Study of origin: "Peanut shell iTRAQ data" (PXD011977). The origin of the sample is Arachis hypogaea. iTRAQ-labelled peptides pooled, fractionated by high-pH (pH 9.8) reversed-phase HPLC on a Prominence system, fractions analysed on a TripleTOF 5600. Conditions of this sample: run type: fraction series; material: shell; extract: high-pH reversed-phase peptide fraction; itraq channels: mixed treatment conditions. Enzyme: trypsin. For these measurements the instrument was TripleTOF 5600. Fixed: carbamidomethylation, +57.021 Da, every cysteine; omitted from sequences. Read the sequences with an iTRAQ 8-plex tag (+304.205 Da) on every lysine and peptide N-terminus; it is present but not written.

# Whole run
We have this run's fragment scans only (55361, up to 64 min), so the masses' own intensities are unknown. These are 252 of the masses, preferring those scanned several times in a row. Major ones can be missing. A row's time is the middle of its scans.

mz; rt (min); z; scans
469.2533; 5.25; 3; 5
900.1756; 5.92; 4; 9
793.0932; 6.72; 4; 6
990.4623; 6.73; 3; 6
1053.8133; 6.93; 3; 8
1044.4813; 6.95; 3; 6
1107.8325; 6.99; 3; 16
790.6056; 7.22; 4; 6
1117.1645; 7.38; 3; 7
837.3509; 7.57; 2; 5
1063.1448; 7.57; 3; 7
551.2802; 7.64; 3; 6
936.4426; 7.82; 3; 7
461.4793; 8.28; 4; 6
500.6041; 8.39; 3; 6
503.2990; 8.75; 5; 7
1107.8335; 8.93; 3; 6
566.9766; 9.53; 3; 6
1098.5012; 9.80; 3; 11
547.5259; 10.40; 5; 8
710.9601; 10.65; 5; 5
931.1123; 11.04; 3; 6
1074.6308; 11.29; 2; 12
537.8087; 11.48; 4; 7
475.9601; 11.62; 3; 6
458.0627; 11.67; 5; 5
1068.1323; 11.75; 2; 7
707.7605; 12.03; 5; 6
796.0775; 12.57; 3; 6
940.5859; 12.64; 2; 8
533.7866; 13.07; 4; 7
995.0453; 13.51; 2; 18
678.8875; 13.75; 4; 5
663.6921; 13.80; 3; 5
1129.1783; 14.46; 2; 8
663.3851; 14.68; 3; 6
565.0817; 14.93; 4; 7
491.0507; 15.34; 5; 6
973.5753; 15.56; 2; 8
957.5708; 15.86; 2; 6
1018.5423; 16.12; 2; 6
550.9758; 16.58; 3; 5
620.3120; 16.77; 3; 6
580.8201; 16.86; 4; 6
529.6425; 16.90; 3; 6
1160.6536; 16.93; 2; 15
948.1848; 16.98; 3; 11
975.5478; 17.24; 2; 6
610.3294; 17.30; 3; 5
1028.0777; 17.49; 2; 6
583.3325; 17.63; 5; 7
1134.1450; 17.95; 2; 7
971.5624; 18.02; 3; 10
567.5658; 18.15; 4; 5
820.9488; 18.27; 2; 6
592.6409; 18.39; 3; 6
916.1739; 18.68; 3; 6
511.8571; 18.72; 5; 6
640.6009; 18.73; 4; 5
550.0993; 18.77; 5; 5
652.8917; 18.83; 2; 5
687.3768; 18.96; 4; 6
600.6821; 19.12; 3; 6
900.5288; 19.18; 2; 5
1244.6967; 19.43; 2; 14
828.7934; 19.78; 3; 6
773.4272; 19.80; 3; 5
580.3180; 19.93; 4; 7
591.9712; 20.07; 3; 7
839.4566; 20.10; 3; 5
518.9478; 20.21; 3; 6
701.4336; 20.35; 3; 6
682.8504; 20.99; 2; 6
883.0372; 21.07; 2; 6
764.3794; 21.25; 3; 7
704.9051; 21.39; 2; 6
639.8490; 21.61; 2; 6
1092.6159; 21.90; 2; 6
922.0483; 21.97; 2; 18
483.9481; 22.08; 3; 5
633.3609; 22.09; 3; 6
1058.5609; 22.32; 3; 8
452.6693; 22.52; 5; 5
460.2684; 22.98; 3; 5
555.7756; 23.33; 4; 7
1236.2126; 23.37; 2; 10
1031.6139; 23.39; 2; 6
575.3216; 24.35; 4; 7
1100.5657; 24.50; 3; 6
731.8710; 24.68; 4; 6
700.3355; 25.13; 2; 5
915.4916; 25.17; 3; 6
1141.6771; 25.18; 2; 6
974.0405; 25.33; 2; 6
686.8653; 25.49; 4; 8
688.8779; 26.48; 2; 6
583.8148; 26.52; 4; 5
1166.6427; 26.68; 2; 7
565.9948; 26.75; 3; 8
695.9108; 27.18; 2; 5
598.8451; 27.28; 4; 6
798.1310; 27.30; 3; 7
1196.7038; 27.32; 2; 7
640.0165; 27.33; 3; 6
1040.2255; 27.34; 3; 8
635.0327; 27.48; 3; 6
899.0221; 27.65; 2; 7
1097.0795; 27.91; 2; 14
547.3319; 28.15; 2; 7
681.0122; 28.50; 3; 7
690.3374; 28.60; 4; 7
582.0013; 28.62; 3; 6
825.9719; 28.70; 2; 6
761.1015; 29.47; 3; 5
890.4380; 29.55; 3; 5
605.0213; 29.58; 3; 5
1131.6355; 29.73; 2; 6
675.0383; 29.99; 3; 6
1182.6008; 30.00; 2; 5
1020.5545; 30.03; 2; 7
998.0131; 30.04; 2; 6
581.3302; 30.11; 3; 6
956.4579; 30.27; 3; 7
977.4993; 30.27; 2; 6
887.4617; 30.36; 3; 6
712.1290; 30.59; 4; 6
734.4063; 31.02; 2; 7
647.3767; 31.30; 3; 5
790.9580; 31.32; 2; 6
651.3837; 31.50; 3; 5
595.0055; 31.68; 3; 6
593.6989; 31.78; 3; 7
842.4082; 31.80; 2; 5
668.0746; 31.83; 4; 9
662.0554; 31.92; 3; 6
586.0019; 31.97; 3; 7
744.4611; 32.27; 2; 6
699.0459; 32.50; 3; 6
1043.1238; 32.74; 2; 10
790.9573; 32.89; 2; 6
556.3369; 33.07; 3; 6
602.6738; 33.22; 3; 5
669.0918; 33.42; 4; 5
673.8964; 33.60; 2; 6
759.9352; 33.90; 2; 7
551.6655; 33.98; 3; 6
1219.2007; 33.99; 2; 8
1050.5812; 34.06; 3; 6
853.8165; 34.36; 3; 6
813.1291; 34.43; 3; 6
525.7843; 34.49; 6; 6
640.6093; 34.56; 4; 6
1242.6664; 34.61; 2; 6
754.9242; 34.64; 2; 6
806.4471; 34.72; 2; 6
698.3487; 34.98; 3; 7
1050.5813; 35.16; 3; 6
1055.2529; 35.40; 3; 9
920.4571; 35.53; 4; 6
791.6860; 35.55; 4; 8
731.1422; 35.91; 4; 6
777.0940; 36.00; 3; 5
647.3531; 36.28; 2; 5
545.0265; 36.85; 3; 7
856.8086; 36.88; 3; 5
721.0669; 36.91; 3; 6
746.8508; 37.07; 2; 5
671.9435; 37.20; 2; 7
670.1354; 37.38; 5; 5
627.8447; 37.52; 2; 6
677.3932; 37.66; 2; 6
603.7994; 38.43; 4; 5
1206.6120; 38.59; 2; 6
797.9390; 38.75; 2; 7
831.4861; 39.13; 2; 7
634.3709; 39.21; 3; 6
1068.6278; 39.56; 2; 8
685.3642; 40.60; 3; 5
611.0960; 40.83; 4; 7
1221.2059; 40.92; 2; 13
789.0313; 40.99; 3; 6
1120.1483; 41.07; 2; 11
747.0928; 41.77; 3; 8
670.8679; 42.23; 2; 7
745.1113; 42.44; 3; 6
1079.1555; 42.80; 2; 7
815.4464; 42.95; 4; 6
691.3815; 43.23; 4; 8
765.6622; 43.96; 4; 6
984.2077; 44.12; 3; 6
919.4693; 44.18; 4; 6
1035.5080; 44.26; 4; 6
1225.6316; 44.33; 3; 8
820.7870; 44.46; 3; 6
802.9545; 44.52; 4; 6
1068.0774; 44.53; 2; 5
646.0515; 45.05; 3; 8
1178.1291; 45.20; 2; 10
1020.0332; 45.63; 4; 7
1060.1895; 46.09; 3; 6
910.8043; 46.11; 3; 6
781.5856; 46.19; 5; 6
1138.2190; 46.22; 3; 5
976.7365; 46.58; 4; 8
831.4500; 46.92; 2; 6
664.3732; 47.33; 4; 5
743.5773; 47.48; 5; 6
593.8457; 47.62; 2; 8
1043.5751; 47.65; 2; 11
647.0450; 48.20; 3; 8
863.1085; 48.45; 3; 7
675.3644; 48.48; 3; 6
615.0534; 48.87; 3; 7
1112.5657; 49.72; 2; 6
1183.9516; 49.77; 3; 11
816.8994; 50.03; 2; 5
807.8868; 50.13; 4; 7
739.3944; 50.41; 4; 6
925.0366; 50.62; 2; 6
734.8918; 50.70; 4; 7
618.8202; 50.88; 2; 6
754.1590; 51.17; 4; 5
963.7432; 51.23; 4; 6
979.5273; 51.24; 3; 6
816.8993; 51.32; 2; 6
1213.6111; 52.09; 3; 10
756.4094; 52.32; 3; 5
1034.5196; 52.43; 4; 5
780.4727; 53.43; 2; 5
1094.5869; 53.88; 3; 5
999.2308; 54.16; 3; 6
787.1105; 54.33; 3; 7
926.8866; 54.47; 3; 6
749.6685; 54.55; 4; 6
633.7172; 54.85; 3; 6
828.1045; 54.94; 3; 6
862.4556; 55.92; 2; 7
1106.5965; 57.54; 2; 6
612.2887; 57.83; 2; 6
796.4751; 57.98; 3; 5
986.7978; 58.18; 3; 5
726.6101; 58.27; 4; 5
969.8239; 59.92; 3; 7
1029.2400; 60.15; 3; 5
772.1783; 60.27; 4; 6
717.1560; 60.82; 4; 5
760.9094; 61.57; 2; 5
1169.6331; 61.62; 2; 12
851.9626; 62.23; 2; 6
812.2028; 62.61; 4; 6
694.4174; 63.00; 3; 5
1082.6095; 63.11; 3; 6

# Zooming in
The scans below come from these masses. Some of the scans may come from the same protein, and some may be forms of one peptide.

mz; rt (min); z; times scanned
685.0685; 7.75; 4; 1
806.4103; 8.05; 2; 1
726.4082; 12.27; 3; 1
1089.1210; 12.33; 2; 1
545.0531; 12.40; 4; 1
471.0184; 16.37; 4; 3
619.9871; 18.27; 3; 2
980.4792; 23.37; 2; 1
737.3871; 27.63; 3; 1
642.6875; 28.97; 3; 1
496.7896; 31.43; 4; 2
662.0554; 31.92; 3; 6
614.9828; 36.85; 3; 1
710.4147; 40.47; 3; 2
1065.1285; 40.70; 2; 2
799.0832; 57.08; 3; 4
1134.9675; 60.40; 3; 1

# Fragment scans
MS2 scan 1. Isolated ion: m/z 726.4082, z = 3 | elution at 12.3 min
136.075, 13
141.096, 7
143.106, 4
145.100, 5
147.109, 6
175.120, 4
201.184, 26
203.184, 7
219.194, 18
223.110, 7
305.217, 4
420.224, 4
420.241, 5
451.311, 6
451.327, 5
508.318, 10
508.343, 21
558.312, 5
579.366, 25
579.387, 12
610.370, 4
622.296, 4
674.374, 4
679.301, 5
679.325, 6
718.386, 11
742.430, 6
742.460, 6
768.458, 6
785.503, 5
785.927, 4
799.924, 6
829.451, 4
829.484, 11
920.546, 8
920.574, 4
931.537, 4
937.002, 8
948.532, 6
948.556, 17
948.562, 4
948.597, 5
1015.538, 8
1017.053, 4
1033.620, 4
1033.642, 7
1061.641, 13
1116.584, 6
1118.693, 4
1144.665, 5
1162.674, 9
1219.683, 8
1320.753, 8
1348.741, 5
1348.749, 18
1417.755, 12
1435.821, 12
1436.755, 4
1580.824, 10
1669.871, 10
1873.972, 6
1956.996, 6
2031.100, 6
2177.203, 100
Top candidate: NRPIYITGESYAGK
How sure: confident
Fragment ions: y1 +K (451.311) | y2 +G (508.343) | y3 +A (579.387) | y4 +Y (742.430) | y5 +S (829.484) | y7 +GE (1015.538) | y8 +T (1116.584) | b4 (785.503) | b5 +Y (948.556) | b6 +I (1061.641) | b7 +T (1162.674) | b8^2+ +G (610.370) | b9 +E (1348.749) | b10^2+ +S (718.386) | b11^2+ +Y (799.924) | b12 +A (1669.871) | b4-17 (768.458) | b5-17 (931.537) | b7-18 (1144.665) | b10-18 (1417.755) | b11-18 (1580.824) | a6 (1033.642) | a9 (1320.753) | p (2177.203) | immonium Y (136.075)

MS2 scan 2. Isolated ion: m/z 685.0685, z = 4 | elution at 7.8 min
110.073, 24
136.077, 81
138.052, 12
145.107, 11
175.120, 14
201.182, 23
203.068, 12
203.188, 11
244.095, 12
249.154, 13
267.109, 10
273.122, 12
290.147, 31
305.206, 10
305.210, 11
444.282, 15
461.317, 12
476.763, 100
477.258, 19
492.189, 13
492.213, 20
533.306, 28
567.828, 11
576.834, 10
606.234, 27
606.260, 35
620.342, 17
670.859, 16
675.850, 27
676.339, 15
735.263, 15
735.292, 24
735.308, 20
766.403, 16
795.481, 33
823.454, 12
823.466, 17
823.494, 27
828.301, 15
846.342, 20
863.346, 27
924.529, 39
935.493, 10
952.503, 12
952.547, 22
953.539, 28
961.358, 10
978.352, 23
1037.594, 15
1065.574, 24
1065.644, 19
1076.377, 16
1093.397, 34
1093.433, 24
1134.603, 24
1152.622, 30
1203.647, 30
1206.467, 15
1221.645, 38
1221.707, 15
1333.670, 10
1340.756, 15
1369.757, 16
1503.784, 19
Top candidate: RPQHEISSEYIDDQENSDRD
How sure: confident
Fragment ions: y2 +RD (290.147) | y4 +SD (492.213) | y6 +EN (735.292) | y7 +Q (863.346) | y9 +DD (1093.397) | y10 +I (1206.467) | b1 +R (461.317) | b4 +PQH (823.494) | b5^2+ +E (476.763) | b6^2+ +I (533.306) | b7 +S (1152.622) | b7^2+ (576.834) | b8^2+ +S (620.342) | b10^2+ +EY (766.403) | y2-17 (273.122) | y8-17 (961.358) | y9-17 (1076.377) | b5-17 (935.493) | b7-18^2+ (567.828) | b8-18 (1221.645) | b9-18^2+ (675.850) | b9-17^2+ (676.339) | internal SD (203.068) | internal DQ (244.095) | internal HE (267.109) | immonium H (110.073) | immonium Y (136.077)

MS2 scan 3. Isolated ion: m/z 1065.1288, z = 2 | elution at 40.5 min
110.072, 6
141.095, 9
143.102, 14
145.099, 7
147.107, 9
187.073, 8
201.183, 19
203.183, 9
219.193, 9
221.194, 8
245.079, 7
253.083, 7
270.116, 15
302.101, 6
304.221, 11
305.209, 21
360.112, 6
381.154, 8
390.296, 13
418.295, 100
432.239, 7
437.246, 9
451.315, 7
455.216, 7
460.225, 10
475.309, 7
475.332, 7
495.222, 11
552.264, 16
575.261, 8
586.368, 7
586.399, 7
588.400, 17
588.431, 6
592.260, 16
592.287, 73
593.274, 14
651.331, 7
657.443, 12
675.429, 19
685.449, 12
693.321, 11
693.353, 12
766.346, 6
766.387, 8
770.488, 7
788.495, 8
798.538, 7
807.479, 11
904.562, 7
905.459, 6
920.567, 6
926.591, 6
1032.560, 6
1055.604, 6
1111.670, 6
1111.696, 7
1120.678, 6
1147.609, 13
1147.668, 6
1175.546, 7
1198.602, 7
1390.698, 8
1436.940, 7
Top candidate: LPAVLQQGIIVTPPQHN
How sure: confident
Fragment ions: y2 +HN (270.116) | y4 +PQ (495.222) | y5 +P (592.287) | y6 +T (693.321) | b1 +L (418.295) | b4 +PAV (685.449) | b5 +L (798.538) | b6 +Q (926.591) | b8 +QG (1111.670) | b11 +IIV (1436.940) | y3-17 (381.154) | y5-17 (575.261) | a1 (390.296) | internal PPQH (460.225) | immonium H (110.072) | intact tag (305.209)

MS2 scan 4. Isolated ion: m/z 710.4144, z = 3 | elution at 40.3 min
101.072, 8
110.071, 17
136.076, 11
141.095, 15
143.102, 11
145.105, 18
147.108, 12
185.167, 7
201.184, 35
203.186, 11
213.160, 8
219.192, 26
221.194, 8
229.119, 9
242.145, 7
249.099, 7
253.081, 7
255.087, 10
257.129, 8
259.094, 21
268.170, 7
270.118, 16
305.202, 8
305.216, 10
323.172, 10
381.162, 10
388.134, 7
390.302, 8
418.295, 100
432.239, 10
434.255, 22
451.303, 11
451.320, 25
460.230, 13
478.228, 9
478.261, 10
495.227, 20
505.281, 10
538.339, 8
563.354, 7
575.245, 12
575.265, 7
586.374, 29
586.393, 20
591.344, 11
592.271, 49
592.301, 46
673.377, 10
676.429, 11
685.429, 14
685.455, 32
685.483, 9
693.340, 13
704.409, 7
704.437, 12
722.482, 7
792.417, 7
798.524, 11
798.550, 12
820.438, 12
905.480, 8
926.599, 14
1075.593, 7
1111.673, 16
Same neutral mass as scan 3, at another charge and at about the same time. Recurring here: that scan's b1, b4, b5, b6, b8, y2 and y4.
Top candidate: LPAVLQQGIIVTPPQHN
How sure: confident
Fragment ions: y2 +HN (270.118) | y4 +PQ (495.227) | y6 +TP (693.340) | y8 +IV (905.480) | y10 +GI (1075.593) | b1 +L (418.295) | b3 +PA (586.393) | b4 +V (685.455) | b5 +L (798.550) | b6 +Q (926.599) | b8 +QG (1111.673) | y5-17 (575.265) | a1 (390.302) | p-18^3+ (704.409) | internal PPQ (323.172) | internal PPQH (460.230) | immonium Q (101.072) | immonium H (110.071)

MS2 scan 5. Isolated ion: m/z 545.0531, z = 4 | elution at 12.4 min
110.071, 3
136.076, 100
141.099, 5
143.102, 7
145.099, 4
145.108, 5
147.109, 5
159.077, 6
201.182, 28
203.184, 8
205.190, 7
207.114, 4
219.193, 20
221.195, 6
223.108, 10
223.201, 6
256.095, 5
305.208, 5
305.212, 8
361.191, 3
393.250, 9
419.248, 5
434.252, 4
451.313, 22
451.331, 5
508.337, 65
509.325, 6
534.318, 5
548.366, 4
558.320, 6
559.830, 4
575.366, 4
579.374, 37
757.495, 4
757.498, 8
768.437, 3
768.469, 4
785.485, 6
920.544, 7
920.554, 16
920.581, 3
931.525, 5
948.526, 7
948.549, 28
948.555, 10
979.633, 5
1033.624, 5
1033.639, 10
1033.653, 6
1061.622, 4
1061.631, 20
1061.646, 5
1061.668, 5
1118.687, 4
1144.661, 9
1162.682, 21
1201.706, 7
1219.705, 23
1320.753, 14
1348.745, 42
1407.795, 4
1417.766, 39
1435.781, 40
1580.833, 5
Same neutral mass as scan 1, in a different charge state and at about the same time. Recurring here: scan 1's b4, b5, b6, b7, b9, y1, y2 and y3.
Top candidate: NRPIYITGESYAGK
How sure: confident
Fragment ions: y1 +K (451.313) | y2 +G (508.337) | y3 +A (579.374) | b1 +N (419.248) | b4 +RPI (785.485) | b4^2+ (393.250) | b5 +Y (948.555) | b6 +I (1061.646) | b7 +T (1162.682) | b8 +G (1219.705) | b9 +E (1348.745) | b10 +S (1435.781) | b2-17 (558.320) | b4-17 (768.469) | b5-17 (931.525) | b7-18 (1144.661) | b8-18 (1201.706) | b10-18 (1417.766) | b11-18 (1580.833) | a4 (757.495) | a5 (920.554) | a6 (1033.639) | a9 (1320.753) | internal TG (159.077) | immonium Y (136.076) | intact tag (305.212)

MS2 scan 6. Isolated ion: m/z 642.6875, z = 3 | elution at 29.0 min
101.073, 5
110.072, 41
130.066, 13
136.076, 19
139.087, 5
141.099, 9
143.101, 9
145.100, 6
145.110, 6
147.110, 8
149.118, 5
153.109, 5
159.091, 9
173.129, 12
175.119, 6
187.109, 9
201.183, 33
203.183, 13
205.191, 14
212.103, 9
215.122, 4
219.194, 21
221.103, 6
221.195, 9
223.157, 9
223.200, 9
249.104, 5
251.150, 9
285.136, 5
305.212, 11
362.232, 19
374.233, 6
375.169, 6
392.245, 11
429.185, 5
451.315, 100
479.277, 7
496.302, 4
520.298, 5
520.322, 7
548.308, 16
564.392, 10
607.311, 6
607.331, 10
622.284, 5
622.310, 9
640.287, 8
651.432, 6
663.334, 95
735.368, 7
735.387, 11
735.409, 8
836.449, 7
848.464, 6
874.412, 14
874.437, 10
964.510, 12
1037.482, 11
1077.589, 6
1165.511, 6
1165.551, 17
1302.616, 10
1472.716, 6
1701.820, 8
Top candidate: SSQQLLQTLHFYR picked at isotope +1
How sure: fairly confident
Fragment ions: y1 +R (175.119) | y4 +HFY (622.310) | y6 +TL (836.449) | y7 +Q (964.510) | y8 +L (1077.589) | b1 +S (392.245) | b2 +S (479.277) | b3 +Q (607.331) | b4 +Q (735.387) | b5 +L (848.464) | immonium H (110.072) | immonium Y (136.076) | intact tag (305.212)

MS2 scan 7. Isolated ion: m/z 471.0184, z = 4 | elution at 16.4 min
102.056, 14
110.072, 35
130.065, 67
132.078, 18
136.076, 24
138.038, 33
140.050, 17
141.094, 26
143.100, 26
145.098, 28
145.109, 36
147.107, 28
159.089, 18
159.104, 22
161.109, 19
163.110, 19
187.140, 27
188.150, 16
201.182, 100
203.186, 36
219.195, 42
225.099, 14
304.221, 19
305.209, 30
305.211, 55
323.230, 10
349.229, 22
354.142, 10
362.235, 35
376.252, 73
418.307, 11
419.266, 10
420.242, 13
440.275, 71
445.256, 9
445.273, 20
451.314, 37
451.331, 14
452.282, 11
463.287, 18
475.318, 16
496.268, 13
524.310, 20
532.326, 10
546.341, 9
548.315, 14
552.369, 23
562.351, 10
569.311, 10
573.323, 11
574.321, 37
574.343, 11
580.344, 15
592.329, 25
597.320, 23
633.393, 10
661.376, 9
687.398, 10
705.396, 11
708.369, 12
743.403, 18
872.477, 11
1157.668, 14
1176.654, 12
Top candidate: AVGTMLSHEVTK
How sure: fairly confident
Fragment ions: y1 +K (451.314) | y2 +T (552.369) | b1 +A (376.252) | b2 +V (475.318) | b4 +GT (633.393) | immonium E (102.056) | immonium H (110.072)

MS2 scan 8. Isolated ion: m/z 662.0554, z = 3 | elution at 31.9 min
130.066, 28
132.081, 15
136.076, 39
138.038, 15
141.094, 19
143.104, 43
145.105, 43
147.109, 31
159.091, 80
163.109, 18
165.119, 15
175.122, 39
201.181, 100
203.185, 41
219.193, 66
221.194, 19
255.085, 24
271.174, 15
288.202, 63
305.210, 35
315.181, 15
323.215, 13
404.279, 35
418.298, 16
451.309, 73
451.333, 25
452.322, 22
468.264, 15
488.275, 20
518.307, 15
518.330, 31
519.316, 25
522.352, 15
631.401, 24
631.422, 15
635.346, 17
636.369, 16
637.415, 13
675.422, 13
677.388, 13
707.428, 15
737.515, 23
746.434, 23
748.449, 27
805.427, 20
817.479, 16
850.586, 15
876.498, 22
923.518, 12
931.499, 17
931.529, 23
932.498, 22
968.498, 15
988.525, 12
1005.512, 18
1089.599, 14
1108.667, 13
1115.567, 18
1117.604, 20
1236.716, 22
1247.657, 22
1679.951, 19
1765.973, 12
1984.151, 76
Top candidate: KLEEQLFAEIR
How sure: confident
Fragment ions: y1 +R (175.122) | y2 +I (288.202) | y4 +AE (488.275) | y5 +F (635.346) | y6 +L (748.449) | y7 +Q (876.498) | y10 +LEE (1247.657) | b1 +K (737.515) | b2 +L (850.586) | b4 +EE (1108.667) | b6^2+ +QL (675.422) | y2-17 (271.174) | y8-17 (988.525) | b9-17 (1679.951) | p (1984.151) | intact tag (305.210)

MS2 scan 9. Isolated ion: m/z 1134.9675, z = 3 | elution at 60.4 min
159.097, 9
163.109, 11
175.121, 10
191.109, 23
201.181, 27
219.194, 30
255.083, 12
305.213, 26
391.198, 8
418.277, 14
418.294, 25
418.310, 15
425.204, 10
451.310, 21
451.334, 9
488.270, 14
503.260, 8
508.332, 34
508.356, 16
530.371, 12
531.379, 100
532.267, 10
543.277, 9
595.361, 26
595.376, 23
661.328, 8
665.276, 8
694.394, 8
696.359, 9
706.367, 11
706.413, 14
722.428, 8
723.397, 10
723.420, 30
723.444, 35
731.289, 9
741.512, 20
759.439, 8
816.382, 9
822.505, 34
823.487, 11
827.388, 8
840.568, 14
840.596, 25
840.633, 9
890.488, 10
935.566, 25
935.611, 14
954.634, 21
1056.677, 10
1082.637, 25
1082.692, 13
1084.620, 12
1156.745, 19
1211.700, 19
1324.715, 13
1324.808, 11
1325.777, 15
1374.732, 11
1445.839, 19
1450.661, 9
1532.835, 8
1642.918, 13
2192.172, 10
Top candidate: LLPIVNTTSSDSGAFDGVLEFLVQSGK
How sure: confident
Fragment ions: y1 +K (451.310) | y2 +G (508.332) | y3 +S (595.376) | y4 +Q (723.420) | y5 +V (822.505) | y6 +L (935.566) | y7 +F (1082.637) | y8 +E (1211.700) | b1 +L (418.294) | b2 +L (531.379) | b4 +PI (741.512) | b5 +V (840.596) | b6 +N (954.634) | b8 +TT (1156.745) | b11 +SSD (1445.839) | b12 +S (1532.835) | b19 (2192.172) | y4-17 (706.413) | b14-18 (1642.918) | intact tag (305.213)

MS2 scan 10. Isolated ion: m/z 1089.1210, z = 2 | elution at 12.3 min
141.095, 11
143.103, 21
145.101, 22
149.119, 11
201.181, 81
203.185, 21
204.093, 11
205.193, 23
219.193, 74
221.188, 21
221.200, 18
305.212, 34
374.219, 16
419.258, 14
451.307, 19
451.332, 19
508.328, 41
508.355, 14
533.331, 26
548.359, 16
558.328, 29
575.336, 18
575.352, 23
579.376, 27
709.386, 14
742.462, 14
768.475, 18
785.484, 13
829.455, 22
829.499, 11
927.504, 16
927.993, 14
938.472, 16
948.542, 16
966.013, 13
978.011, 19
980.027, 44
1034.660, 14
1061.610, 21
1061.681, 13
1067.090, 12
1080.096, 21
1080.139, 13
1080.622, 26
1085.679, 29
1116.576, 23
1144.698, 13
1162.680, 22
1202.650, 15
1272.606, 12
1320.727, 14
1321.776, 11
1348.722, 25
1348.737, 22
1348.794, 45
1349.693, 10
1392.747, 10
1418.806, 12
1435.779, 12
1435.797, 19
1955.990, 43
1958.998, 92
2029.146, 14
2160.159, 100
Same neutral mass as scan 1, at another charge and at about the same time. Shared peaks include that scan's b5, b7, b9, y1, y3 and y8.
Top candidate: NRPIYITGESYAGK
How sure: confident
Fragment ions: y1 +K (451.307) | y2 +G (508.328) | y3 +A (579.376) | y5 +SY (829.455) | y8 +TGE (1116.576) | y10 +YI (1392.747) | b1 +N (419.258) | b2 +R (575.352) | b4 +PI (785.484) | b5 +Y (948.542) | b7 +IT (1162.680) | b9 +GE (1348.737) | b10 +S (1435.779) | b2-17 (558.328) | b4-17 (768.475) | b7-18 (1144.698) | b10-18^2+ (709.386) | p-18^2+ (1080.096) | intact tag (305.212)

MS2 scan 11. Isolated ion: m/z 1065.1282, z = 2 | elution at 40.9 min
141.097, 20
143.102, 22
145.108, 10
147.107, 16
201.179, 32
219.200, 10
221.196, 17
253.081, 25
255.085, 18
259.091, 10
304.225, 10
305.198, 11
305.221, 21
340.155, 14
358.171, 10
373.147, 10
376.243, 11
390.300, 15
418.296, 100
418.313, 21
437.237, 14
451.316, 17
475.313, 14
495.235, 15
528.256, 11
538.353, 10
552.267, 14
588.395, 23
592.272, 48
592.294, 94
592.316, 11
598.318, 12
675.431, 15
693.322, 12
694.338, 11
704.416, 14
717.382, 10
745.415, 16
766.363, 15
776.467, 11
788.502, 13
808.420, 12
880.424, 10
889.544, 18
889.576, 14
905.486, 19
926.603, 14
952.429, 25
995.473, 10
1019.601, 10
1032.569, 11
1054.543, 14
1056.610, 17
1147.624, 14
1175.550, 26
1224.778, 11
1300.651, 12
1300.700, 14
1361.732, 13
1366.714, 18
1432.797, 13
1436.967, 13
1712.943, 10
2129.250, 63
Same precursor as scan 3 and at about the same time. Shared peaks include scan 3's b1, b6, y4, y5 and y6.
Top candidate: LPAVLQQGIIVTPPQHN
How sure: fairly confident
Fragment ions: y4 (495.235) | y5 +P (592.294) | y6 +T (693.322) | y8 +IV (905.486) | b1 +L (418.296) | b6 (926.603) | b9 +QGI (1224.778) | a1 (390.300) | p-17^2+ (1056.610) | p (2129.250)

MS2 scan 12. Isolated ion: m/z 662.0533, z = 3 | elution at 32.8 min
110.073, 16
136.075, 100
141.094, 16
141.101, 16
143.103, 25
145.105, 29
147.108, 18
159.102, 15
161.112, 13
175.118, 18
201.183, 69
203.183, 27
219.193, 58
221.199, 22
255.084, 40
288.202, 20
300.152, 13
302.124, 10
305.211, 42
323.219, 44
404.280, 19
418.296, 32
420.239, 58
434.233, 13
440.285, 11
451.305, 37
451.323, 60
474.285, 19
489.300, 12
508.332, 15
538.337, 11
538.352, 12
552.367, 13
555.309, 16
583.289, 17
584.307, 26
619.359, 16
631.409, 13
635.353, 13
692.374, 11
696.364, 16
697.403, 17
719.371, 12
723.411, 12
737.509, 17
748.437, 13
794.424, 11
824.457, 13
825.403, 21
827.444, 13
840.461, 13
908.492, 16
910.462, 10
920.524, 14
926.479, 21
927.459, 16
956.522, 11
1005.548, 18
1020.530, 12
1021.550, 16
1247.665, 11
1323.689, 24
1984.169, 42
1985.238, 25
Same precursor as scan 8. Shared peaks include scan 8's b1, y1, y2, y5, y6 and y10.
Top candidate: KLEEQLFAEIR
How sure: fairly confident
Fragment ions: y1 +R (175.118) | y2 +I (288.202) | y5 +FAE (635.353) | y6 +L (748.437) | y8 +EQ (1005.548) | y10 +LE (1247.665) | b1 +K (737.509) | b9-17^2+ (840.461) | p (1984.169) | intact tag (305.211)

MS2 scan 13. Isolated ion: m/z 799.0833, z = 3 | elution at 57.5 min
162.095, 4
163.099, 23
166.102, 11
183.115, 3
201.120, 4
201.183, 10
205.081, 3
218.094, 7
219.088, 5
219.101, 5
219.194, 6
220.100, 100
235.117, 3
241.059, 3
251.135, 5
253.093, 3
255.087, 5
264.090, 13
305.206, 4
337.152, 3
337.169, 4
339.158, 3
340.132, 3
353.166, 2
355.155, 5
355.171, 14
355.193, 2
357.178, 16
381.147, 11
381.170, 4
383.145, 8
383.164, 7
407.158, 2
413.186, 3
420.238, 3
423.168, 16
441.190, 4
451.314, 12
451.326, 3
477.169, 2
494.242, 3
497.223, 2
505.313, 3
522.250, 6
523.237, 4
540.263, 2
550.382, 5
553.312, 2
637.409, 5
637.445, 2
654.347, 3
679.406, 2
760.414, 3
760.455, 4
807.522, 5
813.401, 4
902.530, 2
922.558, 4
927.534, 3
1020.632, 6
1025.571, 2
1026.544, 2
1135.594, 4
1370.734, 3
Top candidate: QNHEVNFSNPASSEVK
How sure: tentative
Fragment ions: y1 +K (451.314) | y2 +V (550.382) | b4 (813.401) | b6 +VN (1026.544)

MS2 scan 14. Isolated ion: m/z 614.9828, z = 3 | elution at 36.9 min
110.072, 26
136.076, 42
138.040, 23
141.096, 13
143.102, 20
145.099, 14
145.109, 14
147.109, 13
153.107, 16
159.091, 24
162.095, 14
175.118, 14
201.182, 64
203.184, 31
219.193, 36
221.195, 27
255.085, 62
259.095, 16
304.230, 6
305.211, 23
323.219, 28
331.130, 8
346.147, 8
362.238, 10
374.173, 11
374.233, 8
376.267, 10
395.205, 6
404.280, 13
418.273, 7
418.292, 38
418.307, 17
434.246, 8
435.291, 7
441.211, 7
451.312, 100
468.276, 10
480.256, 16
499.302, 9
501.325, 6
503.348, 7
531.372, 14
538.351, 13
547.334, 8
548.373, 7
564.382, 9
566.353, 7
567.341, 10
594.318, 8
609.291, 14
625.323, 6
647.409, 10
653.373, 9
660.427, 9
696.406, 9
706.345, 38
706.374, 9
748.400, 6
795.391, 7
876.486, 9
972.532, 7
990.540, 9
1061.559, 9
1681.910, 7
Top candidate: LLETN[Deamidated]NFPEFTGR
How sure: fairly confident
Next best: LLETNN[Deamidated]FPEFTGR (doubtful)
Same sequence; the site is what is uncertain.
Fragment ions for the leading candidate: y1 +R (175.118) | y4 +FTG (480.256) | y5 +E (609.291) | y6 +P (706.345) | b1 +L (418.292) | b2 +L (531.372) | b3 +E (660.427) | b5 +TN[Deamidated] (876.486) | b6 +N (990.540) | b6-18 (972.532) | intact tag (305.211)

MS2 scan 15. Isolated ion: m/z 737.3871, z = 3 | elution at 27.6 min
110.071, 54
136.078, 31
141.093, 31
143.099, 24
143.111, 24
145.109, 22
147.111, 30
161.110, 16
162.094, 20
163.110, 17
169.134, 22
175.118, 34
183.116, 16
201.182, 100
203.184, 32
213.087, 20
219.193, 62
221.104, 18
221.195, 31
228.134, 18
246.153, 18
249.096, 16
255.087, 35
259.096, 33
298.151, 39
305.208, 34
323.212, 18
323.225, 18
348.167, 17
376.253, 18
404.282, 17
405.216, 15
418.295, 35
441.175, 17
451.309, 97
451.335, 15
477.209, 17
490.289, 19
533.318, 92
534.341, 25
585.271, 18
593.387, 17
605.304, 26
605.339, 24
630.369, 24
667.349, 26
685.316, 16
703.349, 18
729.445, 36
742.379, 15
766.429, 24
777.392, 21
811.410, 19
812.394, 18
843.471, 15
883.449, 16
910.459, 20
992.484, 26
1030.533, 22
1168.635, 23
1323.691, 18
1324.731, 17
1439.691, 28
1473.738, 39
Top candidate: IDPVLGGFDSTHYVTER
How sure: confident
Fragment ions: y1 +R (175.118) | y3 +TE (405.216) | y5 +YV (667.349) | y8 +STH (992.484) | b1 +I (418.295) | b2 +D (533.318) | b3 +P (630.369) | b4 +V (729.445) | internal LGG (228.134) | internal DSTH (441.175) | immonium H (110.071) | immonium Y (136.078)

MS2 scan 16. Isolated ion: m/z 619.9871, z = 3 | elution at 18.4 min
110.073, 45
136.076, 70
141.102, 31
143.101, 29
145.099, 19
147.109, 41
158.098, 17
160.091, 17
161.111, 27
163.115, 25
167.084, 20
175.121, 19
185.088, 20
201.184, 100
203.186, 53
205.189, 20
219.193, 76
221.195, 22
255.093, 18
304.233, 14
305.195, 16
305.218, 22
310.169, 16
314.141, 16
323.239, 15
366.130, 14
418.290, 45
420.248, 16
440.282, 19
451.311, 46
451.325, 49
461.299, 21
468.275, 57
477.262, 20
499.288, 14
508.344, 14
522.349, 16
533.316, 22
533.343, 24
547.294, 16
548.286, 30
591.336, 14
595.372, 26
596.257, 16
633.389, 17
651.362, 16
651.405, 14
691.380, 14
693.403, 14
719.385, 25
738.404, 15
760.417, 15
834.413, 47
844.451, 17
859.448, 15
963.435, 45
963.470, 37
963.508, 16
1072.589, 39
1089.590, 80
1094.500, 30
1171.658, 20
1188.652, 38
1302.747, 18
Top candidate: IN[Deamidated]GEDEMLEAK
How sure: confident
Fragment ions: y1 +K (451.325) | y2 +A (522.349) | y3 +E (651.405) | b1 +I (418.290) | b2 +N[Deamidated] (533.316) | b4 +GE (719.385) | b5 +D (834.413) | b6 +E (963.470) | b7 +M (1094.500) | y3-18 (633.389)

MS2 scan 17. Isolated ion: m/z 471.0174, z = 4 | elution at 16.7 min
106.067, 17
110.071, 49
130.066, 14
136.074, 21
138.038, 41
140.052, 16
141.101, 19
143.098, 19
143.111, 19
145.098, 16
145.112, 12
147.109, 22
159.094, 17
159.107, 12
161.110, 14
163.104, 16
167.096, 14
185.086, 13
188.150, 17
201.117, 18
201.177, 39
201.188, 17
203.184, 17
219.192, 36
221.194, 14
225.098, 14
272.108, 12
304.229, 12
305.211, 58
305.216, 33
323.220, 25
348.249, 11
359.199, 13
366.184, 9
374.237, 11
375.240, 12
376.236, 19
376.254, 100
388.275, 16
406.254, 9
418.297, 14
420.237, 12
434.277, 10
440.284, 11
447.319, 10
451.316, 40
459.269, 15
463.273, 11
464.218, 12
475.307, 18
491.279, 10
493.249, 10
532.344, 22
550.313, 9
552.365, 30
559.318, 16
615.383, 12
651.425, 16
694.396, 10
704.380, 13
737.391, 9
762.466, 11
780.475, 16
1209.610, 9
The same precursor as scan 7 and at about the same time. Shared peaks include scan 7's b1, y1 and y2.
Top candidate: AVGTMLSHEVTK
How sure: confident
Fragment ions: y1 +K (451.316) | y2 +T (552.365) | y3 +V (651.425) | y4 +E (780.475) | y5^2+ +H (459.269) | b1 +A (376.254) | b3 +VG (532.344) | y4-18 (762.466) | b4-18 (615.383) | a1 (348.249) | a2 (447.319) | immonium H (110.071) | intact tag (305.211)

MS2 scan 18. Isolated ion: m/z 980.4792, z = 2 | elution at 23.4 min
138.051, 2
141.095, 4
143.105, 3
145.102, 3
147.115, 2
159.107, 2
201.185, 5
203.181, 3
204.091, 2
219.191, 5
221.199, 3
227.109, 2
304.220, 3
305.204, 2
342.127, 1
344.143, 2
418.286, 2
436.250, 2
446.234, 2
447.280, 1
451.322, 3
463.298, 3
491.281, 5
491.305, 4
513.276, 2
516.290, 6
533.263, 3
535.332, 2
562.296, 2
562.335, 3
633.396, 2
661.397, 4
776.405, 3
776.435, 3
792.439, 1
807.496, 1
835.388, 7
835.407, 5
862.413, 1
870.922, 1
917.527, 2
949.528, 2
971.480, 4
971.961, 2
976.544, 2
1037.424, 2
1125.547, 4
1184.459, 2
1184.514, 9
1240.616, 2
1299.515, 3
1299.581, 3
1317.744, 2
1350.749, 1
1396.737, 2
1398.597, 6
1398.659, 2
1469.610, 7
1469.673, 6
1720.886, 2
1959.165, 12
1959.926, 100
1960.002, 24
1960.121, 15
Top candidate: WAVDFSDNSTSPSSR
How sure: confident
Fragment ions: y4 (446.234) | y5 +S (533.263) | y8 +NST (835.388) | y11 +FSD (1184.514) | y13 +VD (1398.597) | y14 +A (1469.673) | b2 +WA (562.335) | b3 +V (661.397) | b4 +D (776.435) | b7 +FSD (1125.547) | a1 (463.298) | a3 (633.396) | p-18^2+ (971.480) | p-17^2+ (971.961) | p (1959.926)

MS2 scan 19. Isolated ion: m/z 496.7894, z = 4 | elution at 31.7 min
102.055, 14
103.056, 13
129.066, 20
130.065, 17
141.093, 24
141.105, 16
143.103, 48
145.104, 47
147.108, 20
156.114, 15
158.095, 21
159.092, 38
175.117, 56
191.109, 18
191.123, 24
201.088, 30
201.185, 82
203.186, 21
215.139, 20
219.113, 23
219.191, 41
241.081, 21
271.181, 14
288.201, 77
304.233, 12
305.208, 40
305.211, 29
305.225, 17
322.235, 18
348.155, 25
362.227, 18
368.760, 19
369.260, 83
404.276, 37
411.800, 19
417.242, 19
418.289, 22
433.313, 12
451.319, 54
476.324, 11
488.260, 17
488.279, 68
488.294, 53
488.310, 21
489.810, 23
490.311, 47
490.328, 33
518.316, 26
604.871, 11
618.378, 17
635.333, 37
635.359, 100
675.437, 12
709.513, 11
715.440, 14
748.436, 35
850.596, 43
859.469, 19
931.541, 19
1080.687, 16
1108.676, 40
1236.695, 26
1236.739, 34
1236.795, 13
Same neutral mass as scan 12, at another charge. Shared peaks include scan 12's y1, y2, y5 and y6.
Top candidate: KLEEQLFAEIR
How sure: confident
Fragment ions: y1 +R (175.117) | y2 +I (288.201) | y3 +E (417.242) | y4 +A (488.279) | y5 +F (635.359) | y6 +L (748.436) | b1^2+ +K (369.260) | b2 +L (850.596) | b3^2+ +E (490.328) | b4 +E (1108.676) | b5 +Q (1236.739) | y1-17 (158.095) | y2-17 (271.181) | y7-17 (859.469) | a1 (709.513) | a4 (1080.687) | internal FAE (348.155) | immonium E (102.055) | intact tag (305.211)

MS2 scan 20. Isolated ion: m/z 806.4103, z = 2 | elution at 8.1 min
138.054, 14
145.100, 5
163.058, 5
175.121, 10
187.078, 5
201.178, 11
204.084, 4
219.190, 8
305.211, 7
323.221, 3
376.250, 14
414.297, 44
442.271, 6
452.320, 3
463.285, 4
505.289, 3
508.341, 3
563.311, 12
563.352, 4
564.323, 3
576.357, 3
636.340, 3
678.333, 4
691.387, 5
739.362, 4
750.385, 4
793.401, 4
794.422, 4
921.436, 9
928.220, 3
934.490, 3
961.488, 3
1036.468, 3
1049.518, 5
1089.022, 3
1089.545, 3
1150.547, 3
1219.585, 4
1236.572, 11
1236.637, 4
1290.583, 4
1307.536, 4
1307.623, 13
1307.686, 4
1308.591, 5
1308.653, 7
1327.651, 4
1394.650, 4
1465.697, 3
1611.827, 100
Top candidate: ASIDQDDSTLSR
How sure: confident
Fragment ions: y1 +R (175.121) | y5 (563.311) | y6 +D (678.333) | y8 +QD (921.436) | y9 +D (1036.468) | y11 +SI (1236.572) | b1 +A (376.250) | b2 +S (463.285) | b3 +I (576.357) | b4 +D (691.387) | b6 +QD (934.490) | b7 +D (1049.518) | b9-18 (1219.585) | p (1611.827) | intact tag (305.211)

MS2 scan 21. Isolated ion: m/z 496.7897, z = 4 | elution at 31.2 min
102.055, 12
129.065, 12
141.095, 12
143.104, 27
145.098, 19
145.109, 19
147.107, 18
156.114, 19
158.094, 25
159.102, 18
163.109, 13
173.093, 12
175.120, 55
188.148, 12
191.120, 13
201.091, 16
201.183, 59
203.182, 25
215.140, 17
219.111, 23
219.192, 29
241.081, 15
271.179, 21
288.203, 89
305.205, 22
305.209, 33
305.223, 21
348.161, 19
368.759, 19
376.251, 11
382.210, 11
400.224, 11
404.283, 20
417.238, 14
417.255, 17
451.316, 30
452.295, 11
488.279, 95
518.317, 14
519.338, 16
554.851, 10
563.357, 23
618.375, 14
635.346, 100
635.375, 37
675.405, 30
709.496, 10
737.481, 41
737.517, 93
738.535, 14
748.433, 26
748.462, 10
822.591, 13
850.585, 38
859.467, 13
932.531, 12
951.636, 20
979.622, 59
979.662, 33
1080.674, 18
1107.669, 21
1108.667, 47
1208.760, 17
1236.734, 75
Same precursor as scan 19 and at about the same time. Shared peaks include that scan's b4, b5, y1, y2, y3, y4, y5 and y6.
Top candidate: KLEEQLFAEIR
How sure: confident
Fragment ions: y1 +R (175.120) | y2 +I (288.203) | y3 +E (417.238) | y4 +A (488.279) | y5 +F (635.346) | y6 +L (748.433) | b1 +K (737.517) | b2 +L (850.585) | b3 +E (979.622) | b4 +E (1108.667) | b4^2+ (554.851) | b5 +Q (1236.734) | b6^2+ +L (675.405) | y1-17 (158.094) | y2-17 (271.179) | y3-17 (400.224) | y7-17 (859.467) | a2 (822.591) | a3 (951.636) | a4 (1080.674) | internal FA (219.111) | immonium E (102.055) | intact tag (305.209)

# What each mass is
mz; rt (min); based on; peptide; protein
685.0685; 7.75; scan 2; RPQHEISSEYIDDQENSDRD; DUF21 domain-containing protein (A0A445C368)
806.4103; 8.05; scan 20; ASIDQDDSTLSR; ER membrane protein complex subunit 4 (A0A445CWT9)
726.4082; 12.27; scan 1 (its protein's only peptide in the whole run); NRPIYITGESYAGK; Carboxypeptidase (A0A444ZEZ9) (rests on one peptide)
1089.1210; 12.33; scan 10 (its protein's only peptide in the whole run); NRPIYITGESYAGK; Carboxypeptidase (A0A444ZEZ9) (rests on one peptide)
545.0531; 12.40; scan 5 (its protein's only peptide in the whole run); NRPIYITGESYAGK; Carboxypeptidase (A0A444ZEZ9) (rests on one peptide)
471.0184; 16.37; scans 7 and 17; AVGTMLSHEVTK; glutamate synthase (NADH) (A0A445BSF0)
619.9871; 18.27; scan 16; IN[Deamidated]GEDEMLEAK; DUF21 domain-containing protein (A0A445C368)
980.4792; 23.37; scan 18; WAVDFSDNSTSPSSR; ER membrane protein complex subunit 4 (A0A445CWT9)
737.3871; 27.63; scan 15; IDPVLGGFDSTHYVTER; Prolyl endopeptidase (A0A444XV98)
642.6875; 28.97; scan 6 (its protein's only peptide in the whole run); SSQQLLQTLHFYR picked at isotope +1; Chalcone-flavonone isomerase family protein (A0A444XU76) (rests on one peptide)
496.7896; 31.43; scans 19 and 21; KLEEQLFAEIR; Prolyl endopeptidase (A0A444XV98)
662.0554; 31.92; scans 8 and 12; KLEEQLFAEIR; Prolyl endopeptidase (A0A444XV98)
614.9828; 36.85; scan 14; LLETN[Deamidated]NFPEFTGR (site uncertain); glutamate synthase (NADH) (A0A445BSF0)
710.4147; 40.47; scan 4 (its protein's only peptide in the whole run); LPAVLQQGIIVTPPQHN; Chalcone-flavonone isomerase family protein (A0A444XU76) (rests on one peptide)
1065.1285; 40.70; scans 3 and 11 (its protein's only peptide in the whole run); LPAVLQQGIIVTPPQHN; Chalcone-flavonone isomerase family protein (A0A444XU76) (rests on one peptide)
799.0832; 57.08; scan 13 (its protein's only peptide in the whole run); QNHEVNFSNPASSEVK (uncertain); Uncharacterized protein (A0A445AD15), if the peptide is right (rests on one peptide)
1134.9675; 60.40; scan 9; LLPIVNTTSSDSGAFDGVLEFLVQSGK; glutamate synthase (NADH) (A0A445BSF0)

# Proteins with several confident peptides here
- Scans 2 and 16: 2 peptides of DUF21 domain-containing protein (Ahy_A07g031213, A0A445C368). These scans cover residues 609-619 and 652-671 of its 671 residues.
- Scans 3, 4, 6 and 11: 2 peptides of Chalcone-flavonone isomerase family protein (Ahy_B09g099541, A0A444XU76). These scans cover residues 72-84 and 211-227 of its 227 residues.
- Scans 7, 9, 14 and 17: 3 peptides of glutamate synthase (NADH) (Ahy_A08g038034, A0A445BSF0). These scans cover residues 446-472, 1466-1477 and 1845-1857 of its 2276 residues.
- Scans 8, 12, 15, 19 and 21: 2 peptides of Prolyl endopeptidase (Ahy_B09g099617, A0A444XV98). These scans cover residues 126-136 and 493-509 of its 776 residues.
- Scans 18 and 20: 2 peptides of ER membrane protein complex subunit 4 (Ahy_A06g030615, A0A445CWT9). These scans cover residues 15-29 and 40-51 of its 233 residues.